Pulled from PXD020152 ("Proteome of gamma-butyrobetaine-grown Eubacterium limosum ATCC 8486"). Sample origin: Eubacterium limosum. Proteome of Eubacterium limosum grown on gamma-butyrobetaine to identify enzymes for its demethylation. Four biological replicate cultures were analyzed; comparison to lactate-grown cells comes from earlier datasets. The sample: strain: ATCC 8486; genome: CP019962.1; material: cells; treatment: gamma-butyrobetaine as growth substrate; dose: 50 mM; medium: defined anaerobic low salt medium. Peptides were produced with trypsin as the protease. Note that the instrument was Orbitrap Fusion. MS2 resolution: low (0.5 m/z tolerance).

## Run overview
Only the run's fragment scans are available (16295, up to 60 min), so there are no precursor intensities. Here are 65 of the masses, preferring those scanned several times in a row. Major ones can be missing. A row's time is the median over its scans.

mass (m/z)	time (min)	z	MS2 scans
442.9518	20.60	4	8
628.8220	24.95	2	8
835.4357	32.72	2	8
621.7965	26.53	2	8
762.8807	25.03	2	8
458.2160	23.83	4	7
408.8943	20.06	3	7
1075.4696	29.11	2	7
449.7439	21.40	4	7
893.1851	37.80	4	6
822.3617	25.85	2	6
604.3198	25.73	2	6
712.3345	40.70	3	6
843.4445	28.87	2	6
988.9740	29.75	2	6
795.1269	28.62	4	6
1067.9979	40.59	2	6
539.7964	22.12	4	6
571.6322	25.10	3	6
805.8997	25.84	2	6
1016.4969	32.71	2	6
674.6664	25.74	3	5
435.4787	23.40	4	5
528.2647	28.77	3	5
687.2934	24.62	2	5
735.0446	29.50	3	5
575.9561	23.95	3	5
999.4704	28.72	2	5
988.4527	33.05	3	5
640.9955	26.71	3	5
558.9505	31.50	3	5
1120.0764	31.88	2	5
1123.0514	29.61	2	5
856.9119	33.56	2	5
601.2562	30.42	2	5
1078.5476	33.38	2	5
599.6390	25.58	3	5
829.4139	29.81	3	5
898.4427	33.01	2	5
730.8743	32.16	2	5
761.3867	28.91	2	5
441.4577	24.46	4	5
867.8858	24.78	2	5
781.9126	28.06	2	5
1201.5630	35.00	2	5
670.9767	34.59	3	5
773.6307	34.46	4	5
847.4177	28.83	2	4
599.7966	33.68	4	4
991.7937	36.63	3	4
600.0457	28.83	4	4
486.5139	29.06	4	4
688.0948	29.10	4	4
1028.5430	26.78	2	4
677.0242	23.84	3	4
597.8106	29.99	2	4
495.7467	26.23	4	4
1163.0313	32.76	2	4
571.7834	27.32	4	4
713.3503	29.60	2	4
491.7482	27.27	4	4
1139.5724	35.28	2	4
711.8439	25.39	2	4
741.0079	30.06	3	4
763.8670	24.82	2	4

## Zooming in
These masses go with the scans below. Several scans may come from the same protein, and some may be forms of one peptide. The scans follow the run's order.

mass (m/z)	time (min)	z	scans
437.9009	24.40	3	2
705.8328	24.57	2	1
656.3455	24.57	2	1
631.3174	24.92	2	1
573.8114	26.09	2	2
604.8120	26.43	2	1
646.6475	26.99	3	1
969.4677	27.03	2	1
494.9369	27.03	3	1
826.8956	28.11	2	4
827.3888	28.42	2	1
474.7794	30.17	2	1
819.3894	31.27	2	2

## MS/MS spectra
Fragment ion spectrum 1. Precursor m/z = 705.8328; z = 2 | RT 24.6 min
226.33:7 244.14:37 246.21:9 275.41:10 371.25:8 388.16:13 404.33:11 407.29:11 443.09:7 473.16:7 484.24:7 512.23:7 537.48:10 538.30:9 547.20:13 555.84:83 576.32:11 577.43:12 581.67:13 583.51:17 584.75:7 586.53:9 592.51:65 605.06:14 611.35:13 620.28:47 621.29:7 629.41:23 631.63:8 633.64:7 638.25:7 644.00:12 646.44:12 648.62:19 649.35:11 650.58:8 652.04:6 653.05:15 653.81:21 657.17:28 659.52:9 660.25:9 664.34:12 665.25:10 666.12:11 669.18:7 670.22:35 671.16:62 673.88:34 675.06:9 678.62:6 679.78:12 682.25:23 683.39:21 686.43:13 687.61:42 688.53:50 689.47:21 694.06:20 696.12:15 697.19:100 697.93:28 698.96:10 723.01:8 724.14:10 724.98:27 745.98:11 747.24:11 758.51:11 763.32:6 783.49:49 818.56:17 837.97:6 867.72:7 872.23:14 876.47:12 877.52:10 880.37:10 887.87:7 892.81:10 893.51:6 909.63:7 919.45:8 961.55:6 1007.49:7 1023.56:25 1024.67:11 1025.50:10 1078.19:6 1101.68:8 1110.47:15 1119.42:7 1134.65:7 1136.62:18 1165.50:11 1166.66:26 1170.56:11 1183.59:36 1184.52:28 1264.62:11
Sequence: NIC[Carbamidomethyl]FEVEDEKK [99%]
Matched peaks: 275.41 -> y2, 371.25 -> b3-NH3, 388.16 -> b3, 404.33 -> y3, 512.23 -> y8^2+, 592.51 -> y9^2+, 664.34 -> b5, 697.19 -> p-H2O^2+, 747.24 -> y6, 763.32 -> b6, 876.47 -> y7, 1007.49 -> b8, 1023.56 -> y8, 1024.67 -> y8 M+1, 1119.42 -> b9-NH3, 1136.62 -> b9, 1183.59 -> y9, 1184.52 -> y9 M+1, 1264.62 -> b10

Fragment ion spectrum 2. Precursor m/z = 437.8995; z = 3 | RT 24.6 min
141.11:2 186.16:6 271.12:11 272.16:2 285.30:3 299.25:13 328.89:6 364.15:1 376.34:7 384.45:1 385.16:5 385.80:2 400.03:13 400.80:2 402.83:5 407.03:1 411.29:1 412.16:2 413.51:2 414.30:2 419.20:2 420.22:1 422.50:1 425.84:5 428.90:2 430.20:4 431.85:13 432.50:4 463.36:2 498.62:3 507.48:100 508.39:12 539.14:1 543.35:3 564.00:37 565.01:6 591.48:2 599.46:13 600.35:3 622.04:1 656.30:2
Sequence: GGAIMIISHQER [99%]
Matched peaks: 186.16 -> b3, 271.12 -> a4, 285.30 -> y4^2+, 299.25 -> b4, 385.16 -> y6^2+, 400.03 -> y10^3+, 412.16 -> b5-H2O, 430.20 -> b5, 507.48 -> y8^2+, 543.35 -> b6, 564.00 -> y9^2+, 599.46 -> y10^2+

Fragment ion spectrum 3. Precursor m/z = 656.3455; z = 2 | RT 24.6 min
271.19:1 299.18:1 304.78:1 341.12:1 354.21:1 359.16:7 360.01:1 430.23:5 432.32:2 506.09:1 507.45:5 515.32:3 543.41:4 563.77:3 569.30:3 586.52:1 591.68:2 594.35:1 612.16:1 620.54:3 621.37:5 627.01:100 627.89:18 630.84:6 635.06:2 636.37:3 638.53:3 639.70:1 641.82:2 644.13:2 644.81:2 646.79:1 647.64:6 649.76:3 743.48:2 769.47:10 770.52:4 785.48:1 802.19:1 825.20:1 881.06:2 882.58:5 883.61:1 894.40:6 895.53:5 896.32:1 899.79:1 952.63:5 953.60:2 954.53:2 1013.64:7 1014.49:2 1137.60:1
The same neutral mass as scan 2, in a different charge state and at about the same time. Recurring here: that scan's b5, b6 and y8^2+.
Sequence: GGAIMIISHQER [99%]
Matched peaks: 430.23 -> b5, 432.32 -> y3, 507.45 -> y8^2+, 515.32 -> a6, 543.41 -> b6, 569.30 -> y4, 647.64 -> p-H2O^2+, 743.48 -> b8, 769.47 -> y6, 770.52 -> y6 M+1, 882.58 -> y7, 883.61 -> y7 M+1, 1013.64 -> y8, 1014.49 -> y8 M+1, 1137.60 -> b11

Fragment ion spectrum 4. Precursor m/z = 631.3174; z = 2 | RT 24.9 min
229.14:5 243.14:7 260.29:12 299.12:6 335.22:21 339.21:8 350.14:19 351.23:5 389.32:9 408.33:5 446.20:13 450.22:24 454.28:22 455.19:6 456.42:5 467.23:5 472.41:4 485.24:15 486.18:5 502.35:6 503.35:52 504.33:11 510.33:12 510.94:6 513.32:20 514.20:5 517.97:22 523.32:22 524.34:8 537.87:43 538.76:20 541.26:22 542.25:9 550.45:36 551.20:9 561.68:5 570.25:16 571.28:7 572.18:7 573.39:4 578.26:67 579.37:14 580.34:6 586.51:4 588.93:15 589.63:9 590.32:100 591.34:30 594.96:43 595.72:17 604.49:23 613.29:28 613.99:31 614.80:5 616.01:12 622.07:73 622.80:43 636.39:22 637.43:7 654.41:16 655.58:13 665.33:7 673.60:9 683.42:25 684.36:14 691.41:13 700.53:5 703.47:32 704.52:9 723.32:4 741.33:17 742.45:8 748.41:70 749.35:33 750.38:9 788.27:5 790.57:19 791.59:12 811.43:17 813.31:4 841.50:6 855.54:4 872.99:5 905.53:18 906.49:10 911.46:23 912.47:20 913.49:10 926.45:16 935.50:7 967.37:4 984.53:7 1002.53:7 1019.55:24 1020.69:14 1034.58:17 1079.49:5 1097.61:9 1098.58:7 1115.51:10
Sequence: ELNDSLSGGEIK [99%]
Matched peaks: 260.29 -> y2, 339.21 -> b3-H2O, 389.32 -> y3, 446.20 -> y4, 454.28 -> b4-H2O, 472.41 -> b4, 485.24 -> y5-H2O, 486.18 -> y5-H2O M+1, 503.35 -> y5, 504.33 -> y5 M+1, 510.33 -> y10^2+, 541.26 -> b5-H2O, 590.32 -> y6, 591.34 -> y6 M+1, 622.07 -> p-H2O^2+, 654.41 -> b6-H2O, 703.47 -> y7, 704.52 -> y7 M+1, 741.33 -> b7-H2O, 790.57 -> y8, 855.54 -> b9-H2O, 905.53 -> y9, 906.49 -> y9 M+1, 984.53 -> b10-H2O, 1019.55 -> y10, 1020.69 -> y10 M+1, 1097.61 -> b11-H2O, 1115.51 -> b11

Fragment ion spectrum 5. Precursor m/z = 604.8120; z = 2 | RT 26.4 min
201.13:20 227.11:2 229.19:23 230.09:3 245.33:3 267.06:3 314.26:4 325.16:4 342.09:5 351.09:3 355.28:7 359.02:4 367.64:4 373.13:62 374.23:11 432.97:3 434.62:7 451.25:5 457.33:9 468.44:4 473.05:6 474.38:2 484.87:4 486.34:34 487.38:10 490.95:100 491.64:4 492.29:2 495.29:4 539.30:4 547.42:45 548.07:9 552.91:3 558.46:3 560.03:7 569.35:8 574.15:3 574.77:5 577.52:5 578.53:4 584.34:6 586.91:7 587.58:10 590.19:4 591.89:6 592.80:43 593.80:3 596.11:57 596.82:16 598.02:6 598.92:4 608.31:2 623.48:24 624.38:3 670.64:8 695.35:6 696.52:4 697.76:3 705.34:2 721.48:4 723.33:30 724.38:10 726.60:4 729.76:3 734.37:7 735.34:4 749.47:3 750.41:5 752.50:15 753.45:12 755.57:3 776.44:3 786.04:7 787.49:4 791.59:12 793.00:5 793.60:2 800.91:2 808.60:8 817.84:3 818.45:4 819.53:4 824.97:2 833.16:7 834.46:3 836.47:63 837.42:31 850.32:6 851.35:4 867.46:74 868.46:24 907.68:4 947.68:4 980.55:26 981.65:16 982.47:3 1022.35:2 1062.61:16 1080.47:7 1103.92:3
Sequence: DLLN[Deamidated]EHLPEK [99%]
Matched peaks: 201.13 -> a2, 229.19 -> b2, 314.26 -> a3, 355.28 -> y3-H2O, 373.13 -> y3, 374.23 -> y3 M+1, 457.33 -> b4, 486.34 -> y4, 487.38 -> y4 M+1, 490.95 -> y8^2+, 547.42 -> y9^2+, 569.35 -> b5-NH3, 596.11 -> p-H2O^2+, 623.48 -> y5, 624.38 -> y5 M+1, 705.34 -> b6-H2O, 723.33 -> b6, 724.38 -> b6 M+1, 752.50 -> y6, 818.45 -> b7-H2O, 836.47 -> b7, 837.42 -> b7 M+1, 867.46 -> y7, 868.46 -> y7 M+1, 980.55 -> y8, 981.65 -> y8 M+1, 1062.61 -> b9

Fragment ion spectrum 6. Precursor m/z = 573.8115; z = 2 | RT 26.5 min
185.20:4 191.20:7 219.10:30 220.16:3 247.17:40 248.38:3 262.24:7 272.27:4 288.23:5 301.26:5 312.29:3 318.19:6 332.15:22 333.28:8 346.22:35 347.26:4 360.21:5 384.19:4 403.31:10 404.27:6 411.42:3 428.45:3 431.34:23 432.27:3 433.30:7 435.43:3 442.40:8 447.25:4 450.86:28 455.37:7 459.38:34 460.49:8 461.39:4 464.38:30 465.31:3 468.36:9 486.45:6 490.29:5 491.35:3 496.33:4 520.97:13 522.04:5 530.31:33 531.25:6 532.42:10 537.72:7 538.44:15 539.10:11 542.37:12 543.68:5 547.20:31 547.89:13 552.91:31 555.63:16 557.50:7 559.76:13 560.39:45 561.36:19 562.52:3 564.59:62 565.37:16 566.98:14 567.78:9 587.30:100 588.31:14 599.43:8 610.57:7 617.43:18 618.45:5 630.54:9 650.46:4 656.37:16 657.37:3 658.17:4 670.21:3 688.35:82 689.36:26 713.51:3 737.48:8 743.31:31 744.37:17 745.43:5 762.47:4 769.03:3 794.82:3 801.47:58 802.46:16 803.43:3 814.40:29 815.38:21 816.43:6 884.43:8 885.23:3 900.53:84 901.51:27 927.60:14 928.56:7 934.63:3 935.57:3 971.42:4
Sequence: FVVITGPN[Deamidated]GGGK [90%]
Matched peaks: 219.10 -> a2, 247.17 -> b2, 346.22 -> b3, 431.34 -> a4, 433.30 -> y5, 450.86 -> y10^2+, 459.38 -> b4, 460.49 -> b4 M+1, 530.31 -> y6, 531.25 -> y6 M+1, 532.42 -> a5, 542.37 -> b5-H2O, 560.39 -> b5, 561.36 -> b5 M+1, 564.59 -> p-H2O^2+, 587.30 -> y7, 588.31 -> y7 M+1, 599.43 -> b6-H2O, 617.43 -> b6, 618.45 -> b6 M+1, 688.35 -> y8, 689.36 -> y8 M+1, 801.47 -> y9, 802.46 -> y9 M+1, 900.53 -> y10, 901.51 -> y10 M+1

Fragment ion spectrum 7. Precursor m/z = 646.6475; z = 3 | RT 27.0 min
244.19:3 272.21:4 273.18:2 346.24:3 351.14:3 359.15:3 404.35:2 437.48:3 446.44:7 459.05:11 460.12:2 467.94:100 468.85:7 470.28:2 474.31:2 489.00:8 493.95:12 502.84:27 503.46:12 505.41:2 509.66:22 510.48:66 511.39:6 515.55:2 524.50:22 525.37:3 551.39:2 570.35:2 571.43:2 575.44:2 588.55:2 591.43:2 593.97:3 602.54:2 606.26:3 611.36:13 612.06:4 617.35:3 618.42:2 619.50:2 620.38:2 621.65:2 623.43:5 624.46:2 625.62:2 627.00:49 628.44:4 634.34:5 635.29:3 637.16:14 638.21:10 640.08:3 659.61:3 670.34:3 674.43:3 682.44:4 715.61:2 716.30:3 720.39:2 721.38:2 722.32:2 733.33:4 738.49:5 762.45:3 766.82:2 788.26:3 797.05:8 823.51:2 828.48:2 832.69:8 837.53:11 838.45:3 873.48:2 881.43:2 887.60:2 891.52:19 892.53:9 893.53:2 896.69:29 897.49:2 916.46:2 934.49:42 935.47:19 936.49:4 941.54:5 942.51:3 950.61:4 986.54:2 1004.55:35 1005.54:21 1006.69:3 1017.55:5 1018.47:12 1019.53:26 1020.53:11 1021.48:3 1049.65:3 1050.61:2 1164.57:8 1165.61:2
Sequence: ERIESFELPDM[Oxidation]TQAQK [99%]
Matched peaks: 346.24 -> y3, 459.05 -> y8-H2O^2+, 467.94 -> y8^2+, 474.31 -> y4, 493.95 -> b8-H2O^2+, 502.84 -> b8^2+, 510.48 -> b4-H2O, 524.50 -> y9^2+, 551.39 -> b9^2+, 575.44 -> y5, 682.44 -> b11^2+, 722.32 -> y6, 762.45 -> b6, 797.05 -> b13^2+, 832.69 -> b14^2+, 837.53 -> y7, 838.45 -> y7 M+1, 873.48 -> b7-H2O, 891.52 -> b7, 892.53 -> b7 M+1, 896.69 -> b15^2+, 934.49 -> y8, 935.47 -> y8 M+1, 1004.55 -> b8, 1005.54 -> b8 M+1

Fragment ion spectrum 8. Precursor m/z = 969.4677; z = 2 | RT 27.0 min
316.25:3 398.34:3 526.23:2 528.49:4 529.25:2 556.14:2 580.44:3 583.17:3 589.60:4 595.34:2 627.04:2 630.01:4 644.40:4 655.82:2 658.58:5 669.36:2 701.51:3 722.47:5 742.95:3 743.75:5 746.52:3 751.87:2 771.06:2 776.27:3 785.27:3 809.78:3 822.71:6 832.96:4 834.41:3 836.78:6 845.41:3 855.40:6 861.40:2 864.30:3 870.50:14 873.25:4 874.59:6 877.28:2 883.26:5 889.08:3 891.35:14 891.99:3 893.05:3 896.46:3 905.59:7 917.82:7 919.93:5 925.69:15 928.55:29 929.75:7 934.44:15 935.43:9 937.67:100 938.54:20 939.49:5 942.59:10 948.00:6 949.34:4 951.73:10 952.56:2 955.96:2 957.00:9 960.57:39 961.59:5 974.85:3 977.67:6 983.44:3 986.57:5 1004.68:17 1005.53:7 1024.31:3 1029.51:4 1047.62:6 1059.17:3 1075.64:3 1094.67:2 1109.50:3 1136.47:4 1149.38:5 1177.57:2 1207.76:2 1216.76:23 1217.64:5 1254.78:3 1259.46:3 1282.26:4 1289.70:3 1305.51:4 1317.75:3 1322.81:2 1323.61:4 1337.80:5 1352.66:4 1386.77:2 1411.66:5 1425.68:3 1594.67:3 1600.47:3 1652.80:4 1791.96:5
Same neutral mass as scan 7, at another charge and at about the same time. Shared peaks include scan 7's b7, b8, y6 and y8.
Sequence: ERIESFELPDM[Oxidation]TQAQK [90%]
Matched peaks: 528.49 -> b4, 722.47 -> y6, 874.59 -> b7-NH3, 891.35 -> b7, 934.44 -> y8, 935.43 -> y8 M+1, 960.57 -> p-H2O^2+, 986.57 -> b8-H2O, 1004.68 -> b8, 1005.53 -> b8 M+1, 1029.51 -> y9-H2O, 1047.62 -> y9, 1216.76 -> b10, 1217.64 -> b10 M+1, 1323.61 -> y11, 1652.80 -> y14

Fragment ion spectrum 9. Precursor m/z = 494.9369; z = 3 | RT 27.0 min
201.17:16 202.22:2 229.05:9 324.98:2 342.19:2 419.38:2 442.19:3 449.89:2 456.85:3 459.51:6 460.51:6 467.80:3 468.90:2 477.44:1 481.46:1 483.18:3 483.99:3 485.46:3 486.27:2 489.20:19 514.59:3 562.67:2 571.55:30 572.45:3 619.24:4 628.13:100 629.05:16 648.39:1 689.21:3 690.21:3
Sequence: DLLNEHLPEKFK [90%]
Matched peaks: 201.17 -> a2, 229.05 -> b2, 342.19 -> b3, 449.89 -> y7^2+, 489.20 -> p-H2O^3+, 514.59 -> y8^2+, 571.55 -> y9^2+, 628.13 -> y10^2+

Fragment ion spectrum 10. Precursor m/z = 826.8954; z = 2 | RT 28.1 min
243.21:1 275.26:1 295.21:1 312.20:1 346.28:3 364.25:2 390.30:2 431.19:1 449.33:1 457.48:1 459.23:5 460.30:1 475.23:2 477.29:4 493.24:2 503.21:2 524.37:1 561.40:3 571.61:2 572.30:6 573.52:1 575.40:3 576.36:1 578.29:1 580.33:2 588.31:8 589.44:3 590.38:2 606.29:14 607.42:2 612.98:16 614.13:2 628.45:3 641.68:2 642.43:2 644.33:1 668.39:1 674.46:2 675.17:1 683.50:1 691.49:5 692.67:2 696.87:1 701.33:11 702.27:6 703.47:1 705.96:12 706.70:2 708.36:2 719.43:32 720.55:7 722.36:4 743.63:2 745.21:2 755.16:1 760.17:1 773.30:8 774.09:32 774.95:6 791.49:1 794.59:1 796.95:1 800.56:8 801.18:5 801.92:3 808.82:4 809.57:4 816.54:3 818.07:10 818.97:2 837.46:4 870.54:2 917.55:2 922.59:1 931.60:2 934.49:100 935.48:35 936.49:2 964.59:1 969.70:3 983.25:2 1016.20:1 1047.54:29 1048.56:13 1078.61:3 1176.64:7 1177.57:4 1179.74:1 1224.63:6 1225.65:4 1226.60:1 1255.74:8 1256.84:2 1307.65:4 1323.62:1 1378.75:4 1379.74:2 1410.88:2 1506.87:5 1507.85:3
Relative to scan 7, this peptide measures about 285.14 Da lighter. Recurring here: scan 7's y3, y5, y6, y7 and y8. Moved by the same mass: scan 7's b6 to 477.29 (b4 here), b7 to 606.29 (b5 here), b8 to 719.43 (b6 here).
Sequence: IESFELPDM[Oxidation]TQAQK [99%]
Matched peaks: 346.28 -> y3, 459.23 -> b4-H2O, 460.30 -> b4-H2O M+1, 477.29 -> b4, 575.40 -> y5, 576.36 -> y5 M+1, 588.31 -> b5-H2O, 589.44 -> b5-H2O M+1, 606.29 -> b5, 607.42 -> b5 M+1, 691.49 -> a6, 701.33 -> b6-H2O, 702.27 -> b6-H2O M+1, 705.96 -> y12^2+, 719.43 -> b6, 720.55 -> b6 M+1, 722.36 -> y6, 816.54 -> b7, 818.07 -> p-H2O^2+, 837.46 -> y7, 931.60 -> b8, 934.49 -> y8, 935.48 -> y8 M+1, 1047.54 -> y9, 1048.56 -> y9 M+1, 1078.61 -> b9, 1176.64 -> y10, 1177.57 -> y10 M+1, 1307.65 -> b11, 1378.75 -> b12, 1379.74 -> b12 M+1, 1506.87 -> b13, 1507.85 -> b13 M+1

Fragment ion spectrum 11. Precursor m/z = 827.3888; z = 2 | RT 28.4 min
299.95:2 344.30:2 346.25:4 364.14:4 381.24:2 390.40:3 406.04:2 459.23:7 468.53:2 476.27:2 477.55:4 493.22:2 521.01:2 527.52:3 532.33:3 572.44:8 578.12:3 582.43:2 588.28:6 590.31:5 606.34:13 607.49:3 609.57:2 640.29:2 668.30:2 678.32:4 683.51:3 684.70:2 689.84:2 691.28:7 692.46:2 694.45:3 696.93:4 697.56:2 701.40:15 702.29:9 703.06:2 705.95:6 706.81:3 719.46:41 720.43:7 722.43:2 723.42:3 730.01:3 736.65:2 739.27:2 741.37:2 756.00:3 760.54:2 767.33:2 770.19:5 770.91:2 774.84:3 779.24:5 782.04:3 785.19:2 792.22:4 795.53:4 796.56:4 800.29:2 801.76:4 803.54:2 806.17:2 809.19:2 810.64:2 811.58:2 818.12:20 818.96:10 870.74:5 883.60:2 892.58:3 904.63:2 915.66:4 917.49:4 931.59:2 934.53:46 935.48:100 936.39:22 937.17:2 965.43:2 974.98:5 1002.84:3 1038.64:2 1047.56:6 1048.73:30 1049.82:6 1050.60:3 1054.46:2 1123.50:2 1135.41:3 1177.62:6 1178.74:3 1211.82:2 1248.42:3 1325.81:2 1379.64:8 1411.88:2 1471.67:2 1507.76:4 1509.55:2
Against scan 10, this peptide measures about 0.99 Da heavier. The peaks in common include scan 10's b5, b6, b8 and y3.
Sequence: IESFELPDM[Oxidation]TQ[Deamidated]AQK [90%]; or IESFELPDM[Oxidation]TQAQ[Deamidated]K [5%]
Matched peaks (best match): 346.25 -> y3, 588.28 -> b5-H2O, 606.34 -> b5, 607.49 -> b5 M+1, 701.40 -> b6-H2O, 702.29 -> b6-H2O M+1, 719.46 -> b6, 720.43 -> b6 M+1, 723.42 -> y6, 770.91 -> y13^2+, 818.12 -> p-H2O^2+, 917.49 -> y8-H2O, 931.59 -> b8, 935.48 -> y8, 936.39 -> y8 M+1, 1048.73 -> y9, 1049.82 -> y9 M+1, 1177.62 -> y10, 1178.74 -> y10 M+1, 1379.64 -> b12, 1507.76 -> b13

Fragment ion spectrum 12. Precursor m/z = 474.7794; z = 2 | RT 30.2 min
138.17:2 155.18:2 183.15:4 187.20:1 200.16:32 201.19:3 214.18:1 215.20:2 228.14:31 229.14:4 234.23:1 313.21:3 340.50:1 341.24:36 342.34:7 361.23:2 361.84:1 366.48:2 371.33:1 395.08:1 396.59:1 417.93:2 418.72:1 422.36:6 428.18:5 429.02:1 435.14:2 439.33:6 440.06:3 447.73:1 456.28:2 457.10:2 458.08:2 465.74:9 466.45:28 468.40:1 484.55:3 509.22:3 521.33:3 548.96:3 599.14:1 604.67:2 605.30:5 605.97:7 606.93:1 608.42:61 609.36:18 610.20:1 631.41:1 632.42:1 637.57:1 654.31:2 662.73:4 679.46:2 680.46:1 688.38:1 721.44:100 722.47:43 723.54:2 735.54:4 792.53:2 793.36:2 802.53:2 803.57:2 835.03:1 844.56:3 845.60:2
Sequence: NLISVFQK [99%]
Matched peaks: 200.16 -> a2, 228.14 -> b2, 313.21 -> a3, 341.24 -> b3, 422.36 -> y3, 428.18 -> b4, 429.02 -> b4 M+1, 465.74 -> p-H2O^2+, 521.33 -> y4, 608.42 -> y5, 609.36 -> y5 M+1, 721.44 -> y6, 722.47 -> y6 M+1

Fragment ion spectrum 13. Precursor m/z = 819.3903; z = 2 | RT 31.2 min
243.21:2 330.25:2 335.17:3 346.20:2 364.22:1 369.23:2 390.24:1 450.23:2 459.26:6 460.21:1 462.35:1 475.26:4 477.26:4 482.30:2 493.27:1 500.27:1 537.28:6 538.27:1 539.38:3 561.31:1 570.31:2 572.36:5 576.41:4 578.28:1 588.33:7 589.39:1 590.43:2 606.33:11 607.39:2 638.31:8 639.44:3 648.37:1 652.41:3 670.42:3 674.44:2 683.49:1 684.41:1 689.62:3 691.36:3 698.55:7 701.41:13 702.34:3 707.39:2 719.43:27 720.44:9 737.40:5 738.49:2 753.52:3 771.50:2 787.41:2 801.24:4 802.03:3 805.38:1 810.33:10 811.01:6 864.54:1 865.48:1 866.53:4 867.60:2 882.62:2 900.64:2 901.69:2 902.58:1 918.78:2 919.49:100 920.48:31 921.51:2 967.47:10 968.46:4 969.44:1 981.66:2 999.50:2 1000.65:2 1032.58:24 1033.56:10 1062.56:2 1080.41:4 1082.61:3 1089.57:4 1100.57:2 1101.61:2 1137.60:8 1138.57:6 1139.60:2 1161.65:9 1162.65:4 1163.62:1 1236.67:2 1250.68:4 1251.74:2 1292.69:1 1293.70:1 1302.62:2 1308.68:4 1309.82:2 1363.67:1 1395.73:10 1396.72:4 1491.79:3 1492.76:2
Compared with scan 11, this peptide measures about 16.00 Da lighter. Recurring here: scan 11's b5, b6 and y3. Shifted by that mass: scan 11's b13 to 1491.79, y6 to 707.39, y8 to 919.49, y9 to 1032.58, y10 to 1161.65.
Sequence: IESFELPDMTQ[Deamidated]AQK [98%]
Matched peaks: 346.20 -> y3, 459.26 -> b4-H2O, 460.21 -> b4-H2O M+1, 475.26 -> y4, 477.26 -> b4, 572.36 -> y10-H2O^2+, 576.41 -> y5, 588.33 -> b5-H2O, 589.39 -> b5-H2O M+1, 606.33 -> b5, 607.39 -> b5 M+1, 691.36 -> a6, 698.55 -> y12^2+, 701.41 -> b6-H2O, 702.34 -> b6-H2O M+1, 707.39 -> y6, 719.43 -> b6, 720.44 -> b6 M+1, 810.33 -> p-H2O^2+, 919.49 -> y8, 920.48 -> y8 M+1, 1032.58 -> y9, 1033.56 -> y9 M+1, 1161.65 -> y10, 1162.65 -> y10 M+1, 1308.68 -> y11, 1309.82 -> y11 M+1, 1395.73 -> y12, 1396.72 -> y12 M+1, 1491.79 -> b13, 1492.76 -> b13 M+1

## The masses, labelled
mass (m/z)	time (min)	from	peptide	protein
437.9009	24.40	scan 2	GGAIMIISHQER	ABC transporter ATP-binding protein (A0AAC9QR59)
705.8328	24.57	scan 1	NIC[Carbamidomethyl]FEVEDEKK	ABC transporter ATP-binding protein (A0AAC9QR59)
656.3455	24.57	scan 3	GGAIMIISHQER	ABC transporter ATP-binding protein (A0AAC9QR59)
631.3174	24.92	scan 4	ELNDSLSGGEIK	ABC transporter ATP-binding protein (A0AAC9QR59)
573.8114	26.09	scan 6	FVVITGPN[Deamidated]GGGK	ABC transporter ATP-binding protein (A0AAC9QR59)
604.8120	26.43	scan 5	DLLN[Deamidated]EHLPEK	Trimethylamine methyltransferase (A0AAC9QRJ9)
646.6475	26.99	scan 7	ERIESFELPDM[Oxidation]TQAQK	Trimethylamine methyltransferase (A0AAC9QRJ9)
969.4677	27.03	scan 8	ERIESFELPDM[Oxidation]TQAQK	Trimethylamine methyltransferase (A0AAC9QRJ9)
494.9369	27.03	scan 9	DLLNEHLPEKFK	Trimethylamine methyltransferase (A0AAC9QRJ9)
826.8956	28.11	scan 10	IESFELPDM[Oxidation]TQAQK	Trimethylamine methyltransferase (A0AAC9QRJ9)
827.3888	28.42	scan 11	IESFELPDM[Oxidation]TQ[Deamidated]AQK (site uncertain)	Trimethylamine methyltransferase (A0AAC9QRJ9)
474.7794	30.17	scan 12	NLISVFQK	ABC transporter ATP-binding protein (A0AAC9QR59)
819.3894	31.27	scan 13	IESFELPDMTQ[Deamidated]AQK	Trimethylamine methyltransferase (A0AAC9QRJ9)

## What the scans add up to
- Scans 1, 2, 3, 4, 6 and 12: 5 peptides of ABC transporter ATP-binding protein (B2M23_00710, A0AAC9QR59). These scans cover residues 6-16, 31-42, 130-141, 172-179 and 185-196 of its 240 residues.
- Scans 5, 7, 8, 9, 10, 11 and 13: 4 peptides of Trimethylamine methyltransferase (B2M23_02255, A0AAC9QRJ9). These scans cover residues 455-482 of its 484 residues.